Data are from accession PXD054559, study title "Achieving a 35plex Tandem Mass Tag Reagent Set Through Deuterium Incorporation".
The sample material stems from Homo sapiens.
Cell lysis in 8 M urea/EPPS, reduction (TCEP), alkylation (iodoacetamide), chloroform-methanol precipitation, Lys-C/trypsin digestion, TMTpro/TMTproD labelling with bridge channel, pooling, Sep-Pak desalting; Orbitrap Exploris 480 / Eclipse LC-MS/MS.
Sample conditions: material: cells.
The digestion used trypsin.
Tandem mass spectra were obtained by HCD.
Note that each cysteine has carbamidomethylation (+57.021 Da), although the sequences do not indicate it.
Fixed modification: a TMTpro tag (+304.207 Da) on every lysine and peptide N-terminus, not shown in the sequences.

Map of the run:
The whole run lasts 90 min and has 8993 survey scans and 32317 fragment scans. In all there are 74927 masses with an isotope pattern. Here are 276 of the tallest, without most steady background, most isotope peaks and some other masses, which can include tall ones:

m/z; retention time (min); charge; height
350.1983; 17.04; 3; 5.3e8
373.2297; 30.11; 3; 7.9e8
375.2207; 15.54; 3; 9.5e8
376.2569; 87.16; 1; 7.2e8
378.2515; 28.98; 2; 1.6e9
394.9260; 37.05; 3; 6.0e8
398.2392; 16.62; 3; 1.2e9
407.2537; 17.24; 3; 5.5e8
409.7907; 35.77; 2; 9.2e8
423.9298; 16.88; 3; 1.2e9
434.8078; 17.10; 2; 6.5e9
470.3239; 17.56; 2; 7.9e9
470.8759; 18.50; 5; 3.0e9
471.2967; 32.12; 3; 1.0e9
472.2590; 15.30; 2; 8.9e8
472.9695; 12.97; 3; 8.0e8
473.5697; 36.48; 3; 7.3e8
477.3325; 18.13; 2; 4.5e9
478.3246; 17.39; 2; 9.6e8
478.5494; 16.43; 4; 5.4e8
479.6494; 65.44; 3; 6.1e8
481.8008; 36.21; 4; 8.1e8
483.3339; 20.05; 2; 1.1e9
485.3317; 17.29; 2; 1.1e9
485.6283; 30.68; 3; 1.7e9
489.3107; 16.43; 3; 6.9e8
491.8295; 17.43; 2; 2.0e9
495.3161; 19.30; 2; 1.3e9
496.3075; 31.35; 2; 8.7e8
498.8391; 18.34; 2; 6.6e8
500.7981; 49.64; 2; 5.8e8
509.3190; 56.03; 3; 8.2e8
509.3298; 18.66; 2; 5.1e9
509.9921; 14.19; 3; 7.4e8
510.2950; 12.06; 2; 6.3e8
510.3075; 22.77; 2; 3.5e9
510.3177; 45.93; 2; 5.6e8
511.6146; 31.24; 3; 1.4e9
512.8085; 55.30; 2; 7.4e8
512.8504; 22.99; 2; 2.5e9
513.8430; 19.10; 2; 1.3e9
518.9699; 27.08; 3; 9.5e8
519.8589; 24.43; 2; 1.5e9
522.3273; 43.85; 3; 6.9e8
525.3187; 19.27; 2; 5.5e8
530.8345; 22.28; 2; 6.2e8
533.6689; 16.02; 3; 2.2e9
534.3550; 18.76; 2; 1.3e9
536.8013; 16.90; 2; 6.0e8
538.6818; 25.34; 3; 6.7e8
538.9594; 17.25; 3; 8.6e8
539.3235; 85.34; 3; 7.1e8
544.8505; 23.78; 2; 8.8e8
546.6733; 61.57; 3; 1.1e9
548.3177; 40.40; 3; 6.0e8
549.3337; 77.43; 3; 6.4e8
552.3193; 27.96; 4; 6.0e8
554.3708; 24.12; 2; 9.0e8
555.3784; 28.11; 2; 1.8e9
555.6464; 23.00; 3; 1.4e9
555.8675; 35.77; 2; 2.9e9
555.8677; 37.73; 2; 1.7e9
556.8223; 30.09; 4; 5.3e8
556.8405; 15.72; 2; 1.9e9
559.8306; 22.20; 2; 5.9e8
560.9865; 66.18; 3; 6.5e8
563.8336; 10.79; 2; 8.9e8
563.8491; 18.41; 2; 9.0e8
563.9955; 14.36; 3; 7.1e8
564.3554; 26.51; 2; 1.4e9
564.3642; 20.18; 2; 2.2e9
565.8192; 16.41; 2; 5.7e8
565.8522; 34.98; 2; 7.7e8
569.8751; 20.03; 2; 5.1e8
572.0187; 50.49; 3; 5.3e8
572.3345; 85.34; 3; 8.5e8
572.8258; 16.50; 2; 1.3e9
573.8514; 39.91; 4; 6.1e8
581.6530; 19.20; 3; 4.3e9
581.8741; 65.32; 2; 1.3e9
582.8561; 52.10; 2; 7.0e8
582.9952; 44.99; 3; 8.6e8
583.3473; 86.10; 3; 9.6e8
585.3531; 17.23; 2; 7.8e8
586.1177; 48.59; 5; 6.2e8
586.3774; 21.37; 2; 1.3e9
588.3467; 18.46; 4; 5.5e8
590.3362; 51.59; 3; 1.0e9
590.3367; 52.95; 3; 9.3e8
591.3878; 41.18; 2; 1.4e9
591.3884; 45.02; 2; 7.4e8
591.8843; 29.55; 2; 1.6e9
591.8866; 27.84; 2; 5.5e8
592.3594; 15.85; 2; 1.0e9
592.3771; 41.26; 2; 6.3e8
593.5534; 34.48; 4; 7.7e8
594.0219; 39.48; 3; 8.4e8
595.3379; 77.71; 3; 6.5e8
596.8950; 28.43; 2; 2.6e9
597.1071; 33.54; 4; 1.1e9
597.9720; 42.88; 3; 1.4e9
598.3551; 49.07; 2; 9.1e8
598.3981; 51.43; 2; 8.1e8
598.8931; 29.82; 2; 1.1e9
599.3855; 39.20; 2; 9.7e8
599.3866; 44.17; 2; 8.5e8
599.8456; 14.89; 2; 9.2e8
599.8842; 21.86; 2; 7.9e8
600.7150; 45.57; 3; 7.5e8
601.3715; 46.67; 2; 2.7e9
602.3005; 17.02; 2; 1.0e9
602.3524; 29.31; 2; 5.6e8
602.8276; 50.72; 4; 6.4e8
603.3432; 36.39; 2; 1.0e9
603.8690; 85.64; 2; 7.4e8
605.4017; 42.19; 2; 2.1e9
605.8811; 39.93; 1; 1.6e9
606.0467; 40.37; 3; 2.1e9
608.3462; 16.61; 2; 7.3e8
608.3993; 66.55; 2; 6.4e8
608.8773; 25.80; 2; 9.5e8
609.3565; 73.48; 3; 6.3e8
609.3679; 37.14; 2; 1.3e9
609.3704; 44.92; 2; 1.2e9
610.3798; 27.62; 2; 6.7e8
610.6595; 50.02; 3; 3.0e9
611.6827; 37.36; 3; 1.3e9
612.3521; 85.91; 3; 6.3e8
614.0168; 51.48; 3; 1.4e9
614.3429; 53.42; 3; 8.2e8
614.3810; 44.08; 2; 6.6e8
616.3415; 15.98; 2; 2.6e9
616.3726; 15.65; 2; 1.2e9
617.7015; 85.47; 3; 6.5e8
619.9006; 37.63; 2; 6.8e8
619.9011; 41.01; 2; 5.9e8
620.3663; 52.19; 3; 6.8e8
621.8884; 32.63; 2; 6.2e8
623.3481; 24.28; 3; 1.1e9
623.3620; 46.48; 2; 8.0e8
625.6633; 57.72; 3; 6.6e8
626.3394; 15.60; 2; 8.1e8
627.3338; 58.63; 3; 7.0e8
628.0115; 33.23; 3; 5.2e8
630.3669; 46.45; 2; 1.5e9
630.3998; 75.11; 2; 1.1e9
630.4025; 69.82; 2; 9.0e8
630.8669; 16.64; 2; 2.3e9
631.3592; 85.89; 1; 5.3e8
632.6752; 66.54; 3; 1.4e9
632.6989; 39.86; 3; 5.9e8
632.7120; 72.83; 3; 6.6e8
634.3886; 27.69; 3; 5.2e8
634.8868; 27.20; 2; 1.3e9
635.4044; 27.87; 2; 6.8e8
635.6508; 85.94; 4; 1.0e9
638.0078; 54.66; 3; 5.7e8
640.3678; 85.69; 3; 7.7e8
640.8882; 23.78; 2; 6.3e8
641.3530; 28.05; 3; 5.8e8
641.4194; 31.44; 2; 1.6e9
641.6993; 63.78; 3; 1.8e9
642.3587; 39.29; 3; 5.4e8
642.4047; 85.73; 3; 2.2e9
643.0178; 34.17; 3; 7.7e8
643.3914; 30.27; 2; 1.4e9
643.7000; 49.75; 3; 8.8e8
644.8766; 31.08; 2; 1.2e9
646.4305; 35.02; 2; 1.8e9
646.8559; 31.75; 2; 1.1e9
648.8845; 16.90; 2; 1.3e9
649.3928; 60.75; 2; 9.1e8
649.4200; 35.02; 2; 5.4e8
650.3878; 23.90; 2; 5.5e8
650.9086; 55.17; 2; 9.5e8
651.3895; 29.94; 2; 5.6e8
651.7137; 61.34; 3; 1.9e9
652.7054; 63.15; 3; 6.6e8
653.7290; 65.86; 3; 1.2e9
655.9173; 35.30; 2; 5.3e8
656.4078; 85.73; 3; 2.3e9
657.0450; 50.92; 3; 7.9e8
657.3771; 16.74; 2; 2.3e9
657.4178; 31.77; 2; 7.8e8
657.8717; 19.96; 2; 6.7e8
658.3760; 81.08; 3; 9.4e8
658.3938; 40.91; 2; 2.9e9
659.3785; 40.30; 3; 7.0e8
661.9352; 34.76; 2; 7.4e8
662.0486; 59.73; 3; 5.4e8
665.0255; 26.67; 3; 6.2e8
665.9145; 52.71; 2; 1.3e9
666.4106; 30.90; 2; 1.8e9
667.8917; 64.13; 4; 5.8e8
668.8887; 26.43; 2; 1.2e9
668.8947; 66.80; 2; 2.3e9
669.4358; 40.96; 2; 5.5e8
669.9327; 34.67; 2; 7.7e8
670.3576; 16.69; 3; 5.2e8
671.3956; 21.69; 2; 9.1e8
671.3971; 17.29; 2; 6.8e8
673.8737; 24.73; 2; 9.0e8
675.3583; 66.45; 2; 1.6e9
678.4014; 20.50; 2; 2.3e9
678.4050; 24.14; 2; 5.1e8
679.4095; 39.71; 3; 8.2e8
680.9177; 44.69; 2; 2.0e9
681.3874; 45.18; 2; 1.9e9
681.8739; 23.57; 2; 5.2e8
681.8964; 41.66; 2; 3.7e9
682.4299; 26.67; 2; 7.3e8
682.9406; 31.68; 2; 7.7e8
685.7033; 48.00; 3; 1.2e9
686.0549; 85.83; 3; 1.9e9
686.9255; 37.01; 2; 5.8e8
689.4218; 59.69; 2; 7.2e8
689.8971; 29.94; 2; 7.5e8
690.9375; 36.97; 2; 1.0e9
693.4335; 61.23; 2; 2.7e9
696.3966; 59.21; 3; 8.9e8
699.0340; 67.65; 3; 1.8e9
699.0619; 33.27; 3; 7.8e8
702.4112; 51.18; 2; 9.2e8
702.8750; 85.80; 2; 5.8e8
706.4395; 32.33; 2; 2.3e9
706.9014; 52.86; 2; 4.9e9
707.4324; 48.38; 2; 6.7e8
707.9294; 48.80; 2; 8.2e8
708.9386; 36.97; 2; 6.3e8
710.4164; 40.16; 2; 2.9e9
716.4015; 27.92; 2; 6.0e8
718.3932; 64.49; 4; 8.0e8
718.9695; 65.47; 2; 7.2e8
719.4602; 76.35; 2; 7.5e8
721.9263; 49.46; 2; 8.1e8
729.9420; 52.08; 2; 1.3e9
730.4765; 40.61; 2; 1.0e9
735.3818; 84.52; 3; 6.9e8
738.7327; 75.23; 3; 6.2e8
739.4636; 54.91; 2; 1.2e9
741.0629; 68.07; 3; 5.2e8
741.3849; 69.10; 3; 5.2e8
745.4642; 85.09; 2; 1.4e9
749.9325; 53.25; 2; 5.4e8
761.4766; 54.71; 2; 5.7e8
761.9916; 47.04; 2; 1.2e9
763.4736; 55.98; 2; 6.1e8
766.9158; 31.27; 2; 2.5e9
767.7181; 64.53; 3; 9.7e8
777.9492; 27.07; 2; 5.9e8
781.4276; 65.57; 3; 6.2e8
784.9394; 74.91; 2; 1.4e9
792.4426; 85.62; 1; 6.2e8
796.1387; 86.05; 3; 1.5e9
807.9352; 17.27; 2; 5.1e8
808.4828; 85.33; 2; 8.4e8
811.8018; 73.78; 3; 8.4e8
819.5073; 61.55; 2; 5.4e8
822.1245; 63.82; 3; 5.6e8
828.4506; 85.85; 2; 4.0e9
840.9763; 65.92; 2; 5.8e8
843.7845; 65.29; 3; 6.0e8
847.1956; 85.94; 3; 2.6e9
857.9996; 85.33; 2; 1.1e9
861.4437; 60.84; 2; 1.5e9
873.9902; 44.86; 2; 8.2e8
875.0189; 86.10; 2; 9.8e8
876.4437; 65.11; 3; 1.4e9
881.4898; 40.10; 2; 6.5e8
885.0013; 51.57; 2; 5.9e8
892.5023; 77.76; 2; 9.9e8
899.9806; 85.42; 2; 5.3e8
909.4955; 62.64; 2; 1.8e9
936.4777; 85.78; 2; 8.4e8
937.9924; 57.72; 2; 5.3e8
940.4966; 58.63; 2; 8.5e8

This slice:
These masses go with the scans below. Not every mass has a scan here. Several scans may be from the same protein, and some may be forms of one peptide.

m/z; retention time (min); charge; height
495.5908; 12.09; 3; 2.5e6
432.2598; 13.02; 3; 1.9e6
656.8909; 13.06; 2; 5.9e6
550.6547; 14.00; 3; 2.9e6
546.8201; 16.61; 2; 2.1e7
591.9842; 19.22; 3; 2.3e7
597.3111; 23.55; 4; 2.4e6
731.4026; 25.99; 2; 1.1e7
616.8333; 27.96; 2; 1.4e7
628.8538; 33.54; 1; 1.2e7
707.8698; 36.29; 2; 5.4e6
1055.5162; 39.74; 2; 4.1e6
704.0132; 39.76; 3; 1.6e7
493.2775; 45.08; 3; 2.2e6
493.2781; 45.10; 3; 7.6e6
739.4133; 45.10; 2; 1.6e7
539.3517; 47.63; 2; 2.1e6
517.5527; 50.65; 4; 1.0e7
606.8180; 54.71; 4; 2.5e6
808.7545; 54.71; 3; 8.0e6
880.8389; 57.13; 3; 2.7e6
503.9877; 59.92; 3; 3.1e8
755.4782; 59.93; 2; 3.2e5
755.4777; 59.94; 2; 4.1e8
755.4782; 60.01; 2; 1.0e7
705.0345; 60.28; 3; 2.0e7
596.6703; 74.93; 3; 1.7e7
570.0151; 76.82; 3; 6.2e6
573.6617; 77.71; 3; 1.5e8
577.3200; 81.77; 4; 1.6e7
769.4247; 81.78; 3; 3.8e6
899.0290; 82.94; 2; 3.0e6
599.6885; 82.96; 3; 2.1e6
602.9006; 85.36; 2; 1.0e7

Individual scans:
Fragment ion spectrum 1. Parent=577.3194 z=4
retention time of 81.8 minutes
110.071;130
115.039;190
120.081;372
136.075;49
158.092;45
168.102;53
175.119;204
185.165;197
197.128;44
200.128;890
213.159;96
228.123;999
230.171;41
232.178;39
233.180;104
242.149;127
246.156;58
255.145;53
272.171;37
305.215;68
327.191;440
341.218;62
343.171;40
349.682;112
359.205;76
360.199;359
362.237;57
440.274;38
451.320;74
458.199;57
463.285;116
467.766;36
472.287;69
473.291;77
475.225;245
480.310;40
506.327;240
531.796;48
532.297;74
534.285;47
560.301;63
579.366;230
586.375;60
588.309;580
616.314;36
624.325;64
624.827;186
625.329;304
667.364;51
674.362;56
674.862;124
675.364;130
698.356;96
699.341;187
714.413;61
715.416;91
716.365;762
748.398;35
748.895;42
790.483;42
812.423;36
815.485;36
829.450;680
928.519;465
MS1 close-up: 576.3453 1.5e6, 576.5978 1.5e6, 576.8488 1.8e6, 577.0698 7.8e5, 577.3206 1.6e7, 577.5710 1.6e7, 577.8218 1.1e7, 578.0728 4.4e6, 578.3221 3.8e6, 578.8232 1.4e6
Suggested sequence: HSHGPLQADVFVELLSPR (90%)
Source protein: Bromodomain adjacent to zinc finger domain protein 1A (BAZ1A, Q9NRL2)
Peaks accounted for: H immonium = 110.071, F immonium = 120.081, y1-17 = 158.092, y1 = 175.119, y2-17 = 255.145, y2 = 272.171, cleaved tag = 305.215, y3 = 359.205, y4 = 472.287, b9(2+) = 624.325, y6 = 714.413

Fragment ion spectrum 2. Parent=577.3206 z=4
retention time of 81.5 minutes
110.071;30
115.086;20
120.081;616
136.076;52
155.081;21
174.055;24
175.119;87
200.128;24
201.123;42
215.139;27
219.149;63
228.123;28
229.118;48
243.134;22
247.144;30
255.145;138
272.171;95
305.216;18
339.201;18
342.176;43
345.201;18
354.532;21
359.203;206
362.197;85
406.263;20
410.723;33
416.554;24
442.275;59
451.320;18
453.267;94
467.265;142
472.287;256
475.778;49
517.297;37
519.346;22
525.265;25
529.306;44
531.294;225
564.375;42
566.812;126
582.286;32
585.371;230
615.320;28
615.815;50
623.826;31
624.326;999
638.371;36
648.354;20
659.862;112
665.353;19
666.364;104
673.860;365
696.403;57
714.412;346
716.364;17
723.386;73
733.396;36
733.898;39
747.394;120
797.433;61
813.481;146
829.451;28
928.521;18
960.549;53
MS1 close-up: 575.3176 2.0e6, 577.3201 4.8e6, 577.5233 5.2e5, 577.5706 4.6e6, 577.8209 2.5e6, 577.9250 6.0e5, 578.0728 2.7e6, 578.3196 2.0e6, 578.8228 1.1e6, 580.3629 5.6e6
The same precursor as scan 1 and at about the same time. Recurring here: that scan's b9(2+), y1, y2, y3, y4 and y6.
Suggested sequence: HSHGPLQADVFVELLSPR (99%)
Source protein: Bromodomain adjacent to zinc finger domain protein 1A (BAZ1A, Q9NRL2)
Peaks accounted for: H immonium = 110.071, F immonium = 120.081, internal GP = 155.081, y1 = 175.119, internal LS = 201.123, internal EL-28 = 215.139, internal VF-28 = 219.149, internal VE = 229.118, internal EL = 243.134, internal VF = 247.144, y2-17 = 255.145, y2 = 272.171, cleaved tag = 305.216, internal PLQ = 339.201, y3-17 = 342.176, b7(3+) = 354.532, y3 = 359.203, b4(2+) = 362.197, b5(2+) = 410.723, b9(3+) = 416.554, b1 = 442.275, b6(2+) = 467.265, y4 = 472.287, internal PLQAD = 525.265, b2 = 529.306, b7(2+) = 531.294, b8(2+) = 566.812, y5 = 585.371, b9-18(2+) = 615.320, b9-17(2+) = 615.815, b9(2+) = 624.326, a3 = 638.371, b3-18 = 648.354, b10-17(2+) = 665.353, b3 = 666.364, b10(2+) = 673.860, y6-18 = 696.403, y6 = 714.412, b4 = 723.386, b11(2+) = 747.394, y7 = 813.481, y8 = 960.549

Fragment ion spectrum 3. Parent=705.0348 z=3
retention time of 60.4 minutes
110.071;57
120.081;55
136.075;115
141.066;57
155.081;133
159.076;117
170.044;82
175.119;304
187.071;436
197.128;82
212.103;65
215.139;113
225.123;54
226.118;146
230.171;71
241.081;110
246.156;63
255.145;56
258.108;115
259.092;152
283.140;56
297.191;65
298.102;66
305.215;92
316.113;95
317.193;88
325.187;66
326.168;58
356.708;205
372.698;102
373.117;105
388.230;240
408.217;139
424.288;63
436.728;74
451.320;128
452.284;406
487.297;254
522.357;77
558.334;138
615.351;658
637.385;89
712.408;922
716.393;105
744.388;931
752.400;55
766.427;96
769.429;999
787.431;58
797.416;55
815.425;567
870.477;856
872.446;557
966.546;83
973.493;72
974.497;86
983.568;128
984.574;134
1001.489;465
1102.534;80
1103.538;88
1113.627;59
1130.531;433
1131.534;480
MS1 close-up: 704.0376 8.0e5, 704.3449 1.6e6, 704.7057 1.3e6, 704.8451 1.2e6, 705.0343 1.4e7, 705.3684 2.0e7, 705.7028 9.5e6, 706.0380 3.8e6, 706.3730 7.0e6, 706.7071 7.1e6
Suggested sequence: FYEAGEELTGPGAVAAAR (99%)
Source protein: Probable fibrosin-1 (FBRS, Q9HAH7)
Peaks accounted for: F immonium = 120.081, Y immonium = 136.075, internal TG-18 = 141.066, internal GP = 155.081, internal TG = 159.076, y1 = 175.119, internal GE = 187.071, internal LT-18 = 197.128, internal GPG = 212.103, internal LT = 215.139, internal PGA = 226.118, internal EE-18 = 241.081, y2 = 246.156, internal EAG = 258.108, internal EE = 259.092, internal GPGA = 283.140, internal GEE-18 = 298.102, cleaved tag = 305.215, internal GEE = 316.113, y3 = 317.193, internal PGAV = 325.187, y8(2+) = 356.708, y4 = 388.230, a1 = 424.288, b1 = 452.284, y5 = 487.297, y6 = 558.334, b2 = 615.351, y8 = 712.408, a3 = 716.393, b3 = 744.388, y9-17 = 752.400, y9 = 769.429, a4 = 787.431, b4-18 = 797.416, b4 = 815.425, y10 = 870.477, b5 = 872.446, a6 = 973.493, a6 13C = 974.497, y11 = 983.568, y11 13C = 984.574, b6 = 1001.489, a7 = 1102.534, a7 13C = 1103.538, b7 = 1130.531, b7 13C = 1131.534

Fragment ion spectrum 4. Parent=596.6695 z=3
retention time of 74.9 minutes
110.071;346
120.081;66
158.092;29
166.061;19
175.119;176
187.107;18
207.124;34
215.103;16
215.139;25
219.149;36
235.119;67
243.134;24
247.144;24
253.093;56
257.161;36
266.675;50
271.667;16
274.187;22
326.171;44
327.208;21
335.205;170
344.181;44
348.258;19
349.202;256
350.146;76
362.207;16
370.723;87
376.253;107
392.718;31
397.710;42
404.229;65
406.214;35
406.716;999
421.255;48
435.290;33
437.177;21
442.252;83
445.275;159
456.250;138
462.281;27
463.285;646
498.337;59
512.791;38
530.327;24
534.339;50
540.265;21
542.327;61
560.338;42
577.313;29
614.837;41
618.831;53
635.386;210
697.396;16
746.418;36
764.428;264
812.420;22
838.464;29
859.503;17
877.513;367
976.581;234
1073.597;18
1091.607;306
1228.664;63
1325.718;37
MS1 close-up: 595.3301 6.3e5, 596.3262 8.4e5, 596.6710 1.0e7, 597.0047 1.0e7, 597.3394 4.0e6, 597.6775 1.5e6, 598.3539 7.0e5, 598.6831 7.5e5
Suggested sequence: ASPHDVLETIFVR (99%)
Source protein: Autophagy-related protein 13 (ATG13, O75143)
Peaks accounted for: H immonium = 110.071, F immonium = 120.081, y1-17 = 158.092, y1 = 175.119, internal DV-28 = 187.107, internal PH-28 = 207.124, internal DV = 215.103, internal TI = 215.139, internal FV-28 = 219.149, internal PH = 235.119, internal LE = 243.134, internal FV = 247.144, internal HD = 253.093, y2-17 = 257.161, y2 = 274.187, internal LET-18 = 326.171, internal LET = 344.181, a1 = 348.258, b4(2+) = 349.202, internal PHD = 350.146, internal TIF = 362.207, b1 = 376.253, b5-18(2+) = 397.710, y3-17 = 404.229, b5(2+) = 406.716, y3 = 421.255, a2 = 435.290, internal SPHD = 437.177, b2-18 = 445.275, b6(2+) = 456.250, b2 = 463.285, b7(2+) = 512.791, y4 = 534.339, b3-18 = 542.327, b3 = 560.338, b8(2+) = 577.313, y10(2+) = 614.837, b9-18(2+) = 618.831, y5 = 635.386, b4 = 697.396, y6-18 = 746.418, y6 = 764.428, b5 = 812.420, y7-18 = 859.503, y7 = 877.513, y8 = 976.581, y9-18 = 1073.597, y9 = 1091.607, y10 = 1228.664, y11 = 1325.718

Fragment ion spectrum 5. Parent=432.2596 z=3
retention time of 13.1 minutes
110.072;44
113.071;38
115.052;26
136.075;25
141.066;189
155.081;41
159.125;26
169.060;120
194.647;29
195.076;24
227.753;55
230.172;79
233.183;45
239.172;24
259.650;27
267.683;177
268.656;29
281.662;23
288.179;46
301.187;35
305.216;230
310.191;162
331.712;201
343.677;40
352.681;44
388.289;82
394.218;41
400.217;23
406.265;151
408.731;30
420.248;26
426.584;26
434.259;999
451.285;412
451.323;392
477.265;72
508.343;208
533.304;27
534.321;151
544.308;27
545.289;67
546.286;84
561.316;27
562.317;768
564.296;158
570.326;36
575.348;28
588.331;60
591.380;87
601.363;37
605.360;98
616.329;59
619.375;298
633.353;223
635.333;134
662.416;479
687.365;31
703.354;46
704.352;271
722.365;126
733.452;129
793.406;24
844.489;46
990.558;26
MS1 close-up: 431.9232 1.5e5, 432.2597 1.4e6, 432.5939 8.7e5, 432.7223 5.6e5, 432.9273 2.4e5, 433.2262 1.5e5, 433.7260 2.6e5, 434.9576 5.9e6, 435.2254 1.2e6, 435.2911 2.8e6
Suggested sequence: EQAAT[Dehydrated]GK (90%)
Source protein: Eukaryotic translation initiation factor 2A (EIF2A, Q9BY44)
Peaks accounted for: internal T[Dehydrated]G-28 = 113.071, internal T[Dehydrated]G = 141.066, internal AT[Dehydrated] = 155.081, cleaved tag = 305.216, y4(2+) = 331.712, a1 = 406.265, precursor-17(3+) = 426.584, b1 = 434.259, y1 = 451.323, y2 = 508.343, a2 = 534.321, b2-18 = 544.308, b2-17 = 545.289, b2 = 562.317, y3 = 591.380, a3 = 605.360, b3-17 = 616.329, b3 = 633.353, y4 = 662.416, b4-17 = 687.365, y5 = 733.452, y6-17 = 844.489

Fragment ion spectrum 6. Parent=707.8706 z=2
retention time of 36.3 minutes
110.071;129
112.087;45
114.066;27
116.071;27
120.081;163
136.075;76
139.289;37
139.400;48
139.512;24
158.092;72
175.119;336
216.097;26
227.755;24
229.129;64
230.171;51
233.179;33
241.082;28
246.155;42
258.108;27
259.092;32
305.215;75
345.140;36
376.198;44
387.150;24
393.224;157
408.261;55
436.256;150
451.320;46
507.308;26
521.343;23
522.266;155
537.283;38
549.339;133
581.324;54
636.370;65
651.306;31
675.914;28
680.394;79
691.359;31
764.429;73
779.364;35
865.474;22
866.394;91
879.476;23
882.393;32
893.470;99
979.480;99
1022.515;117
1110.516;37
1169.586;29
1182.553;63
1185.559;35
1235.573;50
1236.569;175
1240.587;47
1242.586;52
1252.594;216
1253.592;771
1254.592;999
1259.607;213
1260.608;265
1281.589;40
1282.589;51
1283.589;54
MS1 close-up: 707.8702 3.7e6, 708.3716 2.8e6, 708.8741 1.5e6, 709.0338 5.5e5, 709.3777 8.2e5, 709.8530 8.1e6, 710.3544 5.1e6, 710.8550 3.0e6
Suggested sequence: MISQEEFAR (99%)
Source protein: Lysophospholipid acyltransferase LPCAT4 (LPCAT4, Q643R3)
Peaks accounted for: R-17 immonium = 112.087, F immonium = 120.081, y1-17 = 158.092, y1 = 175.119, y2-17 = 229.129, y2 = 246.155, cleaved tag = 305.215, internal SQE = 345.140, y3-17 = 376.198, internal QEE = 387.150, y3 = 393.224, a1 = 408.261, b1 = 436.256, a2 = 521.343, y4 = 522.266, b2 = 549.339, b3 = 636.370, y5 = 651.306, b4 = 764.429, y6 = 779.364, a5 = 865.474, y7 = 866.394, b5 = 893.470, y8 = 979.480, b6 = 1022.515, b7 = 1169.586

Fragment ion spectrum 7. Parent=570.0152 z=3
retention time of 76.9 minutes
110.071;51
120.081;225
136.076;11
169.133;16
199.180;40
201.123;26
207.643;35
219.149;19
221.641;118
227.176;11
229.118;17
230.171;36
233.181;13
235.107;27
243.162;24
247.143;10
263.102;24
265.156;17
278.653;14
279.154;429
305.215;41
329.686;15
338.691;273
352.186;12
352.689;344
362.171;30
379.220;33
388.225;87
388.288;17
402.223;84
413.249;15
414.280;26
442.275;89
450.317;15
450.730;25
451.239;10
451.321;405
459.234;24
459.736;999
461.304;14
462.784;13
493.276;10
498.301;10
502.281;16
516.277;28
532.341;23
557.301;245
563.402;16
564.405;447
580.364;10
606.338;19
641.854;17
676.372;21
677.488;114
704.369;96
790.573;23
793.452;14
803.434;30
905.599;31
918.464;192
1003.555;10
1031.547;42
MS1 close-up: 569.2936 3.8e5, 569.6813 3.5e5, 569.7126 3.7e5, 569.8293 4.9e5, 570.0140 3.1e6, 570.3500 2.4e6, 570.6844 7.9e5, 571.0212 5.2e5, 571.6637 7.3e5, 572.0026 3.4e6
Suggested sequence: HDFVDLIIK (99%)
Source protein: Serine/threonine-protein phosphatase 6 regulatory subunit 3 (PPP6R3, Q5H9R7)
Peaks accounted for: H immonium = 110.071, F immonium = 120.081, internal LI-28 = 199.180, internal DL-28 = 201.123, internal FV-28 = 219.149, b1(2+) = 221.641, internal LI = 227.176, internal DL = 229.118, internal DF-28 = 235.107, internal FV = 247.143, internal DF = 263.102, b2(2+) = 279.154, cleaved tag = 305.215, b3(2+) = 352.689, internal DFV = 362.171, b4(2+) = 402.223, a1 = 414.280, b1 = 442.275, b5-18(2+) = 450.730, y1 = 451.321, b5(2+) = 459.736, b6(2+) = 516.277, b2 = 557.301, y2 = 564.405, a3 = 676.372, y3 = 677.488, b3 = 704.369, y4 = 790.573, b4 = 803.434, y5 = 905.599, b5 = 918.464, a6 = 1003.555, b6 = 1031.547

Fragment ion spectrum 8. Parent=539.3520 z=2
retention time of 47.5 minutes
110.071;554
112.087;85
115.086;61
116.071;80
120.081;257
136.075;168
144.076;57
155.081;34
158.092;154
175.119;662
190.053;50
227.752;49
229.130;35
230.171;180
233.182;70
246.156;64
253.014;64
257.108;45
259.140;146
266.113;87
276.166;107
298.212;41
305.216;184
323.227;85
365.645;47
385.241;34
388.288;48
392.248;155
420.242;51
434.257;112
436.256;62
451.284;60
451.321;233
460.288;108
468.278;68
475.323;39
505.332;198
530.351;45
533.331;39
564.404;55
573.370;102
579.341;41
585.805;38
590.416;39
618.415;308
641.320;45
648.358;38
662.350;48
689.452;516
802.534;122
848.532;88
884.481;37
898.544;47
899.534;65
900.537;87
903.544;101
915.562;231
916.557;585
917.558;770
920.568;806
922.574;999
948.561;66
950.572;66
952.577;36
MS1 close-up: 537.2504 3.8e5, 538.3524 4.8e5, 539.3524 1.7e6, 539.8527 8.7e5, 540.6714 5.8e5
Suggested sequence: SLLAITR (60%); SLIALTR (30%); SIIALTR (5%)
Source protein: Autophagy-related protein 13 (ATG13, O75143) (or a close relative)
Peaks accounted for (best match): R-17 immonium = 112.087, y1-17 = 158.092, y1 = 175.119, y2-17 = 259.140, y2 = 276.166, internal LLA = 298.212, cleaved tag = 305.216, b1 = 392.248, y4 = 460.288, b2 = 505.332, precursor-18(2+) = 530.351, y5 = 573.370, a3 = 590.416, b3 = 618.415, b4 = 689.452, b5 = 802.534

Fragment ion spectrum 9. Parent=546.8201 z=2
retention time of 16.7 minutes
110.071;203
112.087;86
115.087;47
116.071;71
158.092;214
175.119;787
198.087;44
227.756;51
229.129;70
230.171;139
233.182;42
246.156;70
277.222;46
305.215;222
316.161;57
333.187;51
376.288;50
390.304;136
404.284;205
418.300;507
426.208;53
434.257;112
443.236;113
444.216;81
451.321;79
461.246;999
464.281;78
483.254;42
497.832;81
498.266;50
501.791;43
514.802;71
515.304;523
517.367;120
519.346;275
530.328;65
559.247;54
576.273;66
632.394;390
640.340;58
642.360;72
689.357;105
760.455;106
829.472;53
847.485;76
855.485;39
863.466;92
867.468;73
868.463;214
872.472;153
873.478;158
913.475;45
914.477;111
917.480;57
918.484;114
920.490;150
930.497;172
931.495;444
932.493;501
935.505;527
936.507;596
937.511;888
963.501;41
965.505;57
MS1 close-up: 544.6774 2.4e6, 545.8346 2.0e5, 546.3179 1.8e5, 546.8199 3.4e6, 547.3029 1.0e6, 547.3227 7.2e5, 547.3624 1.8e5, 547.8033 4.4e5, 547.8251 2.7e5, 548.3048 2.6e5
Suggested sequence: VLDQSAR (99%)
Source protein: Programmed cell death protein 5 (PDCD5, O14737)
Peaks accounted for: R-17 immonium = 112.087, y1-17 = 158.092, y1 = 175.119, y2-17 = 229.129, y2 = 246.156, cleaved tag = 305.215, y3-17 = 316.161, y3 = 333.187, a1 = 376.288, b1 = 404.284, y4-18 = 443.236, y4-17 = 444.216, y4 = 461.246, b2 = 517.367, y5-17 = 559.247, y5 = 576.273, b3 = 632.394, y6 = 689.357, b4 = 760.455, b5-18 = 829.472, b5 = 847.485

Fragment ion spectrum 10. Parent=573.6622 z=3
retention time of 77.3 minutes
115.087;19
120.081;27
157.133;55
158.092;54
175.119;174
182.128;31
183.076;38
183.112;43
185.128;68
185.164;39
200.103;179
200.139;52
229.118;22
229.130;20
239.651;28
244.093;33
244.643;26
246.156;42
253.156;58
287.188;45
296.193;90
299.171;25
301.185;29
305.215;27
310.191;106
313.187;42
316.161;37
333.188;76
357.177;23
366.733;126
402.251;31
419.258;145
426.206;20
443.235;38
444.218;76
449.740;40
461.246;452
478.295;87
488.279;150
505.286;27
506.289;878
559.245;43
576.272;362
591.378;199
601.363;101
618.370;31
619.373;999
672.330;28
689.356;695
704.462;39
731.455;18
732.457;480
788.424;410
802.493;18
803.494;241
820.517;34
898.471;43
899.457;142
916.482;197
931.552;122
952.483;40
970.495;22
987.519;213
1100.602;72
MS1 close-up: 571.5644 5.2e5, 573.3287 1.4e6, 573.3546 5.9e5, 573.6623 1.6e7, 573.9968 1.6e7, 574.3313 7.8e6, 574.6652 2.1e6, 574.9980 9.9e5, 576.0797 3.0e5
Compared with scan 9, the neutral mass is about 626.34 Da heavier. Shared peaks include scan 9's y1, y2, y3, y4, y5 and y6.
Suggested sequence: NSILAQVLDQSAR (99%)
Source protein: Programmed cell death protein 5 (PDCD5, O14737)
Peaks accounted for: internal LA-28 = 157.133, y1-17 = 158.092, y1 = 175.119, internal LA = 185.128, internal AQ = 200.103, internal LD = 229.118, y2-17 = 229.130, internal DQ = 244.093, y2 = 246.156, internal AQV = 299.171, cleaved tag = 305.215, internal LAQ = 313.187, y3-17 = 316.161, y3 = 333.188, internal LDQ = 357.177, b1 = 419.258, y4-18 = 443.235, y4-17 = 444.218, y8-18(2+) = 449.740, y4 = 461.246, a2 = 478.295, b2-18 = 488.279, b2 = 506.289, y5-17 = 559.245, y5 = 576.272, a3 = 591.378, b3-18 = 601.363, b3 = 619.373, y6-17 = 672.330, y6 = 689.356, a4 = 704.462, b4 = 732.457, y7 = 788.424, b5 = 803.494, y8-18 = 898.471, y8-17 = 899.457, y8 = 916.482, b6 = 931.552, y9-17 = 970.495, y9 = 987.519, y10 = 1100.602

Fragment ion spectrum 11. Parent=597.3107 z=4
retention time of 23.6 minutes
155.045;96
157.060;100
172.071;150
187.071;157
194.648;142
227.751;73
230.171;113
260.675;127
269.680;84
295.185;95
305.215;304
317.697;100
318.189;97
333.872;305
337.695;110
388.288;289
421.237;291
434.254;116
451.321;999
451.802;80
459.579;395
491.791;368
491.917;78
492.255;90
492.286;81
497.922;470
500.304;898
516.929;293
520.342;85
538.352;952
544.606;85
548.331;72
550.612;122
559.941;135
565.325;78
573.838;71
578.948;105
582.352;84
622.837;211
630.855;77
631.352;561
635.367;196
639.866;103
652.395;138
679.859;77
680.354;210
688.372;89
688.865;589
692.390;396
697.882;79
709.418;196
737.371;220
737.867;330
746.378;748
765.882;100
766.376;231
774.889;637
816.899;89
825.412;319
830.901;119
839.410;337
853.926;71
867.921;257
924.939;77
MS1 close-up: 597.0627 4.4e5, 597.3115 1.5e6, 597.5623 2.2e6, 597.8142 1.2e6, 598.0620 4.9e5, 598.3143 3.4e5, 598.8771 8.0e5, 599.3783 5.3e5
Suggested sequence: RRPGLDFDDDGEGNSK (99%)
Source protein: Aryl hydrocarbon receptor nuclear translocator (ARNT, P27540)
Peaks accounted for: internal GN = 172.071, internal GE = 187.071, y2-18(2+) = 260.675, y2(2+) = 269.680, cleaved tag = 305.215, y3-18(2+) = 317.697, y3-17(2+) = 318.189, b6(3+) = 333.872, b8(3+) = 421.237, y1 = 451.321, b9(3+) = 459.579, b6-17(2+) = 491.791, b10(3+) = 497.922, b6(2+) = 500.304, b11(3+) = 516.929, y2-18 = 520.342, y2 = 538.352, b12(3+) = 559.941, b7-17(2+) = 565.325, b7(2+) = 573.838, b13(3+) = 578.948, b8-17(2+) = 622.837, b8(2+) = 631.352, y3-17 = 635.367, y3 = 652.395, b9-18(2+) = 679.859, b9-17(2+) = 680.354, b9(2+) = 688.865, y4-17 = 692.390, y4 = 709.418, b10-18(2+) = 737.371, b10-17(2+) = 737.867, b10(2+) = 746.378, b11-18(2+) = 765.882, b11-17(2+) = 766.376, b11(2+) = 774.889, b12-17(2+) = 830.901, b12(2+) = 839.410, b13(2+) = 867.921, b14(2+) = 924.939

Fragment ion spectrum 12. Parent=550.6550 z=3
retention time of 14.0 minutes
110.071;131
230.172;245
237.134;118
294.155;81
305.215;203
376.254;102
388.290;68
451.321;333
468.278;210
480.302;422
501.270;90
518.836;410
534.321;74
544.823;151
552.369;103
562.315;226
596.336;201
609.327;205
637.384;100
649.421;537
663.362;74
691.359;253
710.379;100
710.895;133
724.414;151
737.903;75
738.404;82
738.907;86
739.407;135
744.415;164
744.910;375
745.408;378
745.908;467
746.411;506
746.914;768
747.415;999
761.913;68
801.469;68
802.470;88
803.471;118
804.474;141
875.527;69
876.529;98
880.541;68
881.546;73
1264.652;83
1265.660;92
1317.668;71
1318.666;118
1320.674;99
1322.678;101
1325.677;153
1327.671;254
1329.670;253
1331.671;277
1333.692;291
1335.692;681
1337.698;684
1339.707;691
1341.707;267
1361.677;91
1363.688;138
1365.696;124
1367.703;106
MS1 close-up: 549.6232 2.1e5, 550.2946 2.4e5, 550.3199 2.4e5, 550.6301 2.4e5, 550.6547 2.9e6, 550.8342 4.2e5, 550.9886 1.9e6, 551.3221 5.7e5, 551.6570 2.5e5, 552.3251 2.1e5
Suggested sequence: AGEEGPRPTK (99%)
Source protein: Probable fibrosin-1 (FBRS, Q9HAH7)
Peaks accounted for: cleaved tag = 305.215, b1 = 376.254, y1 = 451.321, y6(2+) = 480.302, b7(2+) = 501.270, a3 = 534.321, y7(2+) = 544.823, y2 = 552.369, b3 = 562.315, y3 = 649.421, a4 = 663.362, b4 = 691.359

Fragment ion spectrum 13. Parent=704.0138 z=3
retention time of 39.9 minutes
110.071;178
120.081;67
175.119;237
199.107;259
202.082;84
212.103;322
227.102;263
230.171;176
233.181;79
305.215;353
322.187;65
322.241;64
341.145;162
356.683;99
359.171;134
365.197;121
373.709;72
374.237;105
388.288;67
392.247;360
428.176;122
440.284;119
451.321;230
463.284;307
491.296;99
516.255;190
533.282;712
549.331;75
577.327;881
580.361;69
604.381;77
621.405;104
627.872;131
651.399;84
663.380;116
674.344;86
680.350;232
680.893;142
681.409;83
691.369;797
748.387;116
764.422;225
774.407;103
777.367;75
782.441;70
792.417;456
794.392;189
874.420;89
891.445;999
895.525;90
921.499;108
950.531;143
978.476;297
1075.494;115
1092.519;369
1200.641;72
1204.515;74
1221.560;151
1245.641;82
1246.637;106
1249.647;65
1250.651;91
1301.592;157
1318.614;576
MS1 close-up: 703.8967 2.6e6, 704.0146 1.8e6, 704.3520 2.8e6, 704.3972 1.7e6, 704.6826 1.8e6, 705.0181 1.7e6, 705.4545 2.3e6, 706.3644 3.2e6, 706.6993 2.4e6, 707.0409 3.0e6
Suggested sequence: SANNTPENSPNFPNFR (99%)
Source protein: Bromodomain adjacent to zinc finger domain protein 1A (BAZ1A, Q9NRL2)
Peaks accounted for: F immonium = 120.081, y1 = 175.119, internal TP = 199.107, internal NS = 202.082, internal PN = 212.103, internal PE = 227.102, cleaved tag = 305.215, y2 = 322.187, internal PEN = 341.145, internal PNF = 359.171, b1 = 392.247, internal PENS = 428.176, b2 = 463.284, y4-17 = 516.255, y4 = 533.282, a3 = 549.331, b3 = 577.327, b4-17 = 674.344, y5 = 680.350, b4 = 691.369, a5 = 764.422, b5-18 = 774.407, y6-17 = 777.367, b5 = 792.417, y6 = 794.392, y7-17 = 874.420, y7 = 891.445, y8 = 978.476, y9-17 = 1075.494, y9 = 1092.519, y10 = 1221.560, y11-17 = 1301.592, y11 = 1318.614

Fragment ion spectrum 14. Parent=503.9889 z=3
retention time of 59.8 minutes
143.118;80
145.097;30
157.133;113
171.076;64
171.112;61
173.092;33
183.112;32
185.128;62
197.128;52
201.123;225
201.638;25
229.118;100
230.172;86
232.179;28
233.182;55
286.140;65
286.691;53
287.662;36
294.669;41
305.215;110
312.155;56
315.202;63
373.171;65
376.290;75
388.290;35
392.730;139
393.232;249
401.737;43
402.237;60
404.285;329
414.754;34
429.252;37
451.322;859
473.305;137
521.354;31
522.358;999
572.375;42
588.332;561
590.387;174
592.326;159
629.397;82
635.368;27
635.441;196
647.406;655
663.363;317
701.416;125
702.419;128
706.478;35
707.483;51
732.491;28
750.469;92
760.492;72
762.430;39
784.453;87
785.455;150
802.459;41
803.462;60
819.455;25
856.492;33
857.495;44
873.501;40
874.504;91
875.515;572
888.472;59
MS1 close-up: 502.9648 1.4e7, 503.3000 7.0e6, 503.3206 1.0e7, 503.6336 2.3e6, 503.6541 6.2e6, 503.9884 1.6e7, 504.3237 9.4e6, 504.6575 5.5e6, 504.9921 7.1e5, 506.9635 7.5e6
Suggested sequence: VVSGIDLAK (99%)
Source protein: E3 ubiquitin-protein ligase NEDD4-like (NEDD4L, Q96PU5)
Peaks accounted for: internal GI-28 = 143.118, internal LA-28 = 157.133, internal GI = 171.112, internal LA = 185.128, internal ID-28 = 201.123, internal ID = 229.118, internal GID = 286.140, cleaved tag = 305.215, internal SGID = 373.171, a1 = 376.290, b1 = 404.285, y1 = 451.322, y2 = 522.358, b3-18 = 572.375, b3 = 590.387, b4-18 = 629.397, y3 = 635.441, b4 = 647.406, a5 = 732.491, y4 = 750.469, b5 = 760.492, b6 = 875.515

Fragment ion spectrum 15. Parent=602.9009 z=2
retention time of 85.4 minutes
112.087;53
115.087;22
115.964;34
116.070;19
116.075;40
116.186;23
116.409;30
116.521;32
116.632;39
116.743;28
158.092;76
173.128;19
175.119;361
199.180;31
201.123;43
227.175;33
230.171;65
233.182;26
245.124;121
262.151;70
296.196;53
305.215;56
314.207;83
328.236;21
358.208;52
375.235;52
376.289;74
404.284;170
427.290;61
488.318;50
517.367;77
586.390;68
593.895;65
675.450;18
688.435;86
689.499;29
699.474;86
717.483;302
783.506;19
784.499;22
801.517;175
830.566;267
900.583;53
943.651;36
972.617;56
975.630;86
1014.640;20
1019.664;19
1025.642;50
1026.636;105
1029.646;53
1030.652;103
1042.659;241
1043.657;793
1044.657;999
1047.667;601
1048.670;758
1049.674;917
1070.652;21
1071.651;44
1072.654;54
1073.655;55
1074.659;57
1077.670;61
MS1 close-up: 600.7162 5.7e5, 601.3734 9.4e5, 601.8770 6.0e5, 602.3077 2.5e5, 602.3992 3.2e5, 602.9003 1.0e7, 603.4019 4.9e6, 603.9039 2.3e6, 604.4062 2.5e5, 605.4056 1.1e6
Suggested sequence: VLSILISR (99%)
Source protein: Serine/threonine-protein phosphatase 6 regulatory subunit 3 (PPP6R3, Q5H9R7)
Peaks accounted for: R-17 immonium = 112.087, y1-17 = 158.092, y1 = 175.119, y2-17 = 245.124, y2 = 262.151, internal LSI-18 = 296.196, cleaved tag = 305.215, internal LSI = 314.207, y3-17 = 358.208, y3 = 375.235, a1 = 376.289, b1 = 404.284, internal LSIL = 427.290, y4 = 488.318, b2 = 517.367, b3-18 = 586.390, precursor-18(2+) = 593.895, y6 = 688.435, b4-18 = 699.474, b4 = 717.483, y7-18 = 783.506, y7-17 = 784.499, y7 = 801.517, b5 = 830.566, b6 = 943.651

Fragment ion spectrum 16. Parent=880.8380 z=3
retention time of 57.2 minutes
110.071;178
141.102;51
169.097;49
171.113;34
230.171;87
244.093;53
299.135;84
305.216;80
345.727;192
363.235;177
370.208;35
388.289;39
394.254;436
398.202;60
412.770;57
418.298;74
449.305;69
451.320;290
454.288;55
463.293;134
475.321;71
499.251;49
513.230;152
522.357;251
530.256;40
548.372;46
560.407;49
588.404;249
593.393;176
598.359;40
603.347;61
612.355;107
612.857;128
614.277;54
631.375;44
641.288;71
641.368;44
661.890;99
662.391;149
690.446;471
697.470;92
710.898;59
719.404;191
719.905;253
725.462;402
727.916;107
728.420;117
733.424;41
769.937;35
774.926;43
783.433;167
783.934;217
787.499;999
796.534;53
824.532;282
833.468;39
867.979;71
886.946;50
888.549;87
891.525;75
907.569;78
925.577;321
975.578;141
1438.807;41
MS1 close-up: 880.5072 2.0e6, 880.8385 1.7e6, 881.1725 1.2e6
Suggested sequence: LGLHVTPSNVDQVSTPPAAK with an M+1 precursor (95%)
Source protein: Bromodomain adjacent to zinc finger domain protein 1A (BAZ1A, Q9NRL2)
Peaks accounted for: H immonium = 110.071, internal PA-28 = 141.102, internal PA = 169.097, internal GL = 171.113, internal DQ = 244.093, internal PSN = 299.135, cleaved tag = 305.216, y4(2+) = 345.727, b4(2+) = 363.235, y5(2+) = 394.254, internal PSNV = 398.202, b5(2+) = 412.770, b1 = 418.298, y1 = 451.320, b6-18(2+) = 454.288, b6(2+) = 463.293, b2 = 475.321, internal PSNVD = 513.230, y2 = 522.357, a3 = 560.407, b3 = 588.404, y3 = 593.393, b9-18(2+) = 603.347, b9(2+) = 612.355, b9(2+) 13C = 612.857, internal PSNVDQ = 641.288, b10(2+) = 661.890, b10(2+) 13C = 662.391, y4 = 690.446, a4 = 697.470, b11(2+) = 719.404, b11(2+) 13C = 719.905, b4 = 725.462, b12-17(2+) = 774.926, b12(2+) = 783.433, b12(2+) 13C = 783.934, y5 = 787.499, a5 = 796.534, b5 = 824.532, y6 = 888.549, b6-18 = 907.569, b6 = 925.577, y7 = 975.578

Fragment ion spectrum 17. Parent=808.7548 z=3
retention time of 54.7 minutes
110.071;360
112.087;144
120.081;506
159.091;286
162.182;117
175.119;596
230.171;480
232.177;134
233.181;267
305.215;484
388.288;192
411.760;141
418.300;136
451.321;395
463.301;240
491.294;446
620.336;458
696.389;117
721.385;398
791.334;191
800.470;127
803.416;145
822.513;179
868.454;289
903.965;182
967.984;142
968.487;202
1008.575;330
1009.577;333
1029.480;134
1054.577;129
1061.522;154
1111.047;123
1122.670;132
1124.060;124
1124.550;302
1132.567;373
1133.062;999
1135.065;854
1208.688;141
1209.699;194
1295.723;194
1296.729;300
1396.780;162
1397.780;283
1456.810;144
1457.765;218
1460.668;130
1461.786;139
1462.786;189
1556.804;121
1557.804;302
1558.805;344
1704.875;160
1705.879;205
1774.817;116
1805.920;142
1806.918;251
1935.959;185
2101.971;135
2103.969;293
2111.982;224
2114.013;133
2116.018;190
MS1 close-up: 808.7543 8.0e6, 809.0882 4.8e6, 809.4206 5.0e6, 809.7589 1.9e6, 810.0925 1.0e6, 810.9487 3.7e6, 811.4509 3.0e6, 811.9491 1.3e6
Suggested sequence: WETFCTSSLGETNKR (99%)
Source protein: Serine/threonine-protein phosphatase 6 regulatory subunit 3 (PPP6R3, Q5H9R7)
Peaks accounted for: R-17 immonium = 112.087, F immonium = 120.081, W immonium = 159.091, y1 = 175.119, cleaved tag = 305.215, y4(2+) = 411.760, a1 = 463.301, b1 = 491.294, b2 = 620.336, b3 = 721.385, y4 = 822.513, b4 = 868.454, y6 = 1008.575, y6 13C = 1009.577, y8 = 1208.688, y8 13C = 1209.699, y9 = 1295.723, y9 13C = 1296.729, y10 = 1396.780, y11 = 1556.804

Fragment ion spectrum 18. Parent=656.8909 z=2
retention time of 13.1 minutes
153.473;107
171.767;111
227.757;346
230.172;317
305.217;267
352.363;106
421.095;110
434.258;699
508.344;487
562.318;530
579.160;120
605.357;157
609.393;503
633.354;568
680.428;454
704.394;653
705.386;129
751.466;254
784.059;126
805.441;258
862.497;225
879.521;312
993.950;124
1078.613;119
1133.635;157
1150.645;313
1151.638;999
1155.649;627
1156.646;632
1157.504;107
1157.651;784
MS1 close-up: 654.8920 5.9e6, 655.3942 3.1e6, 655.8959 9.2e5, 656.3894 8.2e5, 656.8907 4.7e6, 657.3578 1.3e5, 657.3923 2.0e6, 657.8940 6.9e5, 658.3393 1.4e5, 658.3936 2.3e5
Against scan 5, the neutral mass is about 18.01 Da heavier. Recurring here: that scan's b1, b2, b3 and y2. Shifted by that mass: that scan's y3 to 609.393, y4 to 680.428, y5 to 751.466.
Suggested sequence: EQAATGK (99%)
Source protein: Eukaryotic translation initiation factor 2A (EIF2A, Q9BY44)
Peaks accounted for: cleaved tag = 305.217, b1 = 434.258, y2 = 508.344, b2 = 562.318, a3 = 605.357, y3 = 609.393, b3 = 633.354, y4 = 680.428, b4 = 704.394, y5 = 751.466, b5 = 805.441, y6-17 = 862.497, y6 = 879.521

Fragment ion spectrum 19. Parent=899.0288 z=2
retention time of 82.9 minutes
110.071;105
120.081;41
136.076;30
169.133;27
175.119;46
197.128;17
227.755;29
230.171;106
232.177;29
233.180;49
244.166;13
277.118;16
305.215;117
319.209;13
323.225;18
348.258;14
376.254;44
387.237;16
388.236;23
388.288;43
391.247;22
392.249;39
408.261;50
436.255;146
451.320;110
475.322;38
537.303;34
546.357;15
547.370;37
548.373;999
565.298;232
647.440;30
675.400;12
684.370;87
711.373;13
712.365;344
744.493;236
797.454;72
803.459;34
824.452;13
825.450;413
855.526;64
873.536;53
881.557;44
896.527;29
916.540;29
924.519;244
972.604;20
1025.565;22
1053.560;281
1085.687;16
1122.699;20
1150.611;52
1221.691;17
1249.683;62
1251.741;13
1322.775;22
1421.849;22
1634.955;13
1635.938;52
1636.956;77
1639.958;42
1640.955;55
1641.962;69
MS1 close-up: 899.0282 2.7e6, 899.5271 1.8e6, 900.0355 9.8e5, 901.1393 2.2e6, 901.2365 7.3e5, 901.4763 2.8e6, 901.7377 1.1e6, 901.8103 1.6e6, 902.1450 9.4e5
Suggested sequence: MEFLVEPVPK (99%)
Source protein: Cytosolic endo-beta-N-acetylglucosaminidase (ENGASE, Q8NFI3)
Peaks accounted for: F immonium = 120.081, internal PV-28 = 169.133, internal PV = 197.128, internal EF = 277.118, cleaved tag = 305.215, a1 = 408.261, b1 = 436.255, y1 = 451.320, a2 = 537.303, y2 = 548.373, b2 = 565.298, y3 = 647.440, a3 = 684.370, b3 = 712.365, y4 = 744.493, a4 = 797.454, b4 = 825.450, y5-18 = 855.526, y5 = 873.536, a5 = 896.527, b5 = 924.519, y6 = 972.604, a6 = 1025.565, b6 = 1053.560, y7 = 1085.687, b7 = 1150.611, a8 = 1221.691, b8 = 1249.683

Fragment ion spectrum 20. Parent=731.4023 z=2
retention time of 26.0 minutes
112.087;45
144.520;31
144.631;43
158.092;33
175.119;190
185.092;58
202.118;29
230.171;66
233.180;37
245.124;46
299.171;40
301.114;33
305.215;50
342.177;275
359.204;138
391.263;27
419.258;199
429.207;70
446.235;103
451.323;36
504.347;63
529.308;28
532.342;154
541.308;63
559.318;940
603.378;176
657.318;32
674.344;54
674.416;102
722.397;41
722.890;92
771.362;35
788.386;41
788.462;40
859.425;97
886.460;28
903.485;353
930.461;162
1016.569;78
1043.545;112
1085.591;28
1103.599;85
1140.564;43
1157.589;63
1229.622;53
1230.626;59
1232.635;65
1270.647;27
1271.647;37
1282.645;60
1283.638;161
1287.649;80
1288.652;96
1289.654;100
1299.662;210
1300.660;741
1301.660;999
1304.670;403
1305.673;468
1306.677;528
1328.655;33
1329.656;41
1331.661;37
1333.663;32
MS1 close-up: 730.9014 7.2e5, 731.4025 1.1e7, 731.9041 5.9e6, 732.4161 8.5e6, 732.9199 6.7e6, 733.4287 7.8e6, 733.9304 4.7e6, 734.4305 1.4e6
Suggested sequence: NLAANDLSPSR (99%)
Source protein: 5-cytosine rRNA methyltransferase NSUN4 (NSUN4, Q96CB9)
Peaks accounted for: R-17 immonium = 112.087, y1-17 = 158.092, y1 = 175.119, internal SP = 185.092, y2-17 = 245.124, internal AND = 301.114, cleaved tag = 305.215, y3-17 = 342.177, y3 = 359.204, a1 = 391.263, b1 = 419.258, y4-17 = 429.207, y4 = 446.235, a2 = 504.347, b2 = 532.342, y5-18 = 541.308, y5 = 559.318, b3 = 603.378, y6-17 = 657.318, y6 = 674.344, b4 = 674.416, precursor-18(2+) = 722.397, precursor-17(2+) = 722.890, y7-17 = 771.362, y7 = 788.386, b5 = 788.462, y8 = 859.425, b6-17 = 886.460, b6 = 903.485, y9 = 930.461, b7 = 1016.569, y10 = 1043.545, b8-18 = 1085.591, b8 = 1103.599, b10-17 = 1270.647, b10-17 13C = 1271.647

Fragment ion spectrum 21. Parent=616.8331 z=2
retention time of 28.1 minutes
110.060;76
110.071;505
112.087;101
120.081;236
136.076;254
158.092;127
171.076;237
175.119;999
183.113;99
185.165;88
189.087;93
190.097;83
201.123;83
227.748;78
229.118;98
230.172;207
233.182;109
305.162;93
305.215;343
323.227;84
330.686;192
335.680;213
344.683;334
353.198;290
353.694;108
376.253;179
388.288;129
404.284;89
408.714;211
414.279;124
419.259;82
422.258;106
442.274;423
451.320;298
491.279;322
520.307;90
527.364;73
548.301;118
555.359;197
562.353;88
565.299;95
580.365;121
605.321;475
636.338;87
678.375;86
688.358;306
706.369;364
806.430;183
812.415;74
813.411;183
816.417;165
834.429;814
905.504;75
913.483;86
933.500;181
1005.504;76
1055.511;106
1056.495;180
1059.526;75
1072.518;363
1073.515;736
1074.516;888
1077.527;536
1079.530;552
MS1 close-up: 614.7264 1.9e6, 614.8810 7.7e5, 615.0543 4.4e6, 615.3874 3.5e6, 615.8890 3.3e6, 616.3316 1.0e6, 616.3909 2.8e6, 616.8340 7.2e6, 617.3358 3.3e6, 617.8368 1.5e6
Suggested sequence: SQYEVFR (35%)
Source protein: AP-1 complex-associated regulatory protein (AP1AR, Q63HQ0), if the peptide is right
Peaks accounted for: R-17 immonium = 112.087, F immonium = 120.081, Y immonium = 136.076, y1-17 = 158.092, y1 = 175.119, y2-17 = 305.162, cleaved tag = 305.215, b2 = 520.307, b4 = 812.415

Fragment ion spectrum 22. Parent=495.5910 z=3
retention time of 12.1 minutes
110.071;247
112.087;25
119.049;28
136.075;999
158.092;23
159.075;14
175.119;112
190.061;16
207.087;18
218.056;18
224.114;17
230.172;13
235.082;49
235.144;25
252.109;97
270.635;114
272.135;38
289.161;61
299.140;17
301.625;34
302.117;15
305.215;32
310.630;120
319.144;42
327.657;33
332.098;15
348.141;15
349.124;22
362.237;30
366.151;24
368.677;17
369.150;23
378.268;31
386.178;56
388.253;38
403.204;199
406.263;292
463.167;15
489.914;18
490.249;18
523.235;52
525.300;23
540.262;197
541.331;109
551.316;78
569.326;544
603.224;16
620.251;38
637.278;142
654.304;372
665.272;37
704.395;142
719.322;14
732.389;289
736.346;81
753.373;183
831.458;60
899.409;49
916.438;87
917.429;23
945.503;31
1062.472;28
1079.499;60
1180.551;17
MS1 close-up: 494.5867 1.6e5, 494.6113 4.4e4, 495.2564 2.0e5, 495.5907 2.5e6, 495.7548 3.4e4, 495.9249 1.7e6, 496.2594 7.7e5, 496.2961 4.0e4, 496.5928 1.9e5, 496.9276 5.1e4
Suggested sequence: TYYVNHNNR (99%)
Source protein: E3 ubiquitin-protein ligase NEDD4-like (NEDD4L, Q96PU5)
Peaks accounted for: H immonium = 110.071, R-17 immonium = 112.087, Y immonium = 136.075, y1-17 = 158.092, y1 = 175.119, internal NH-28 = 224.114, internal NH = 252.109, y4(2+) = 270.635, y2-17 = 272.135, y2 = 289.161, cleaved tag = 305.215, y5-17(2+) = 319.144, y5(2+) = 327.657, internal NHN = 366.151, y6-17(2+) = 368.677, a1 = 378.268, y3-17 = 386.178, y3 = 403.204, b1 = 406.263, precursor-17(3+) = 489.914, precursor-17(3+) 13C = 490.249, y4-17 = 523.235, y4 = 540.262, a2 = 541.331, b2-18 = 551.316, b2 = 569.326, y5-17 = 637.278, y5 = 654.304, a3 = 704.395, b3 = 732.389, y6-17 = 736.346, y6 = 753.373, b4 = 831.458, y7-17 = 899.409, y7 = 916.438, b5 = 945.503, y8-17 = 1062.472, y8 = 1079.499

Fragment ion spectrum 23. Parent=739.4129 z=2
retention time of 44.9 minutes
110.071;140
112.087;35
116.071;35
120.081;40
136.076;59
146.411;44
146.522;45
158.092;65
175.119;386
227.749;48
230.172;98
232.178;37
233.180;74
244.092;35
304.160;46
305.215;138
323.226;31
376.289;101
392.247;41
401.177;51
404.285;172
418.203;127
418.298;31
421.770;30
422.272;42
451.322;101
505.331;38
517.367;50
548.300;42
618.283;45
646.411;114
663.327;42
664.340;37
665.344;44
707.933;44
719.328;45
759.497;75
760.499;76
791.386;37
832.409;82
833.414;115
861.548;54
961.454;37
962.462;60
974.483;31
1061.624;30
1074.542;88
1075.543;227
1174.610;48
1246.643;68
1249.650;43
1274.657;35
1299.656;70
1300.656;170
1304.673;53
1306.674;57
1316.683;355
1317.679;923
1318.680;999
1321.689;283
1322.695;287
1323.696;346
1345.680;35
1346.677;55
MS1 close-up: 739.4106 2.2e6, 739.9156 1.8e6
Suggested sequence: VLELTAENER (99%)
Source protein: CCAAT/enhancer-binding protein beta (CEBPB, P17676)
Peaks accounted for: R-17 immonium = 112.087, y1-17 = 158.092, y1 = 175.119, y2 = 304.160, cleaved tag = 305.215, a1 = 376.289, y3-17 = 401.177, b1 = 404.285, y3 = 418.203, b2 = 517.367, y5 = 618.283, b3 = 646.411, y6 = 719.328, b4 = 759.497, y7 = 832.409, y8 = 961.454, y9 = 1074.542

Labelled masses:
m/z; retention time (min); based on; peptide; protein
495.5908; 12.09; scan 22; TYYVNHNNR; NEDD4L
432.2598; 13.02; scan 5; EQAAT[Dehydrated]GK; EIF2A
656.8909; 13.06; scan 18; EQAATGK; EIF2A
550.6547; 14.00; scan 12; AGEEGPRPTK; FBRS
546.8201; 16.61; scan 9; VLDQSAR; PDCD5
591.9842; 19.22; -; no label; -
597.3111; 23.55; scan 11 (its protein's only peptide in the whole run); RRPGLDFDDDGEGNSK; ARNT (rests on one peptide)
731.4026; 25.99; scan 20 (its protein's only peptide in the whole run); NLAANDLSPSR; NSUN4 (rests on one peptide)
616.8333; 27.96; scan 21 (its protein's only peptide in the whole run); SQYEVFR (only a guess); AP1AR, if the peptide is right (rests on one peptide)
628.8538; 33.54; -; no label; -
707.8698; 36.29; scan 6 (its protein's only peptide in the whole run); MISQEEFAR; LPCAT4 (rests on one peptide)
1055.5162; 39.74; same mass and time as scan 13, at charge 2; SANNTPENSPNFPNFR; BAZ1A
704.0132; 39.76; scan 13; SANNTPENSPNFPNFR; BAZ1A
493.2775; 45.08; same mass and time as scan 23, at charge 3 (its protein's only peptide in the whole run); VLELTAENER; CEBPB (rests on one peptide)
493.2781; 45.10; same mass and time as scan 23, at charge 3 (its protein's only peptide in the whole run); VLELTAENER; CEBPB (rests on one peptide)
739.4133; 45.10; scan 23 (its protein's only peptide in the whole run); VLELTAENER; CEBPB (rests on one peptide)
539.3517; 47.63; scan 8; SLLAITR (I or L uncertain); ATG13 (or a close relative)
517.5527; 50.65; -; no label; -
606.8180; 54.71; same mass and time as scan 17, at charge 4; WETFCTSSLGETNKR; PPP6R3
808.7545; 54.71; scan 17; WETFCTSSLGETNKR; PPP6R3
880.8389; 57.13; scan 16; LGLHVTPSNVDQVSTPPAAK with an M+1 precursor; BAZ1A
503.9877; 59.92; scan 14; VVSGIDLAK; NEDD4L
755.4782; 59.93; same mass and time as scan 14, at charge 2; VVSGIDLAK; NEDD4L
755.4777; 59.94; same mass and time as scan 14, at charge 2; VVSGIDLAK; NEDD4L
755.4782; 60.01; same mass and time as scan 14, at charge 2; VVSGIDLAK; NEDD4L
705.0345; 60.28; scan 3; FYEAGEELTGPGAVAAAR; FBRS
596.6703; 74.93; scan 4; ASPHDVLETIFVR; ATG13
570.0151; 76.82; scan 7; HDFVDLIIK; PPP6R3
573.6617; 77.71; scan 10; NSILAQVLDQSAR; PDCD5
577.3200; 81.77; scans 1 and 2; HSHGPLQADVFVELLSPR; BAZ1A
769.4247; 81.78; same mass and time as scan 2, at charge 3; HSHGPLQADVFVELLSPR; BAZ1A
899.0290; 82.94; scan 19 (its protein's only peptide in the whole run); MEFLVEPVPK; ENGASE (rests on one peptide)
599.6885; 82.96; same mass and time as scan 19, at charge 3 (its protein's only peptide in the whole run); MEFLVEPVPK; ENGASE (rests on one peptide)
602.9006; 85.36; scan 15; VLSILISR; PPP6R3

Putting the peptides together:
- Scans 1, 2, 13 and 16: 3 peptides of Bromodomain adjacent to zinc finger domain protein 1A (BAZ1A, Q9NRL2). These scans cover residues 1338-1355, 1363-1378 and 1533-1552 of its 1556 residues.
- Scans 3 and 12: 2 peptides of Probable fibrosin-1 (FBRS, Q9HAH7). These scans cover residues 289-298 and 377-394 of its 460 residues.
- Scans 4 and 8: 2 peptides of Autophagy-related protein 13 (ATG13, O75143). These scans cover residues 127-133 and 360-372 of its 517 residues. 1 of the peptides could also come from a close relative.
- Scans 7, 15 and 17: 3 peptides of Serine/threonine-protein phosphatase 6 regulatory subunit 3 (PPP6R3, Q5H9R7). These scans cover residues 127-134, 147-155 and 496-510 of its 873 residues.
- Scans 9 and 10: 2 peptides of Programmed cell death protein 5 (PDCD5, O14737). These scans cover residues 41-53 of its 125 residues.
- Scans 14 and 22: 2 peptides of E3 ubiquitin-protein ligase NEDD4-like (NEDD4L, Q96PU5). These scans cover residues 26-34 and 209-217 of its 975 residues.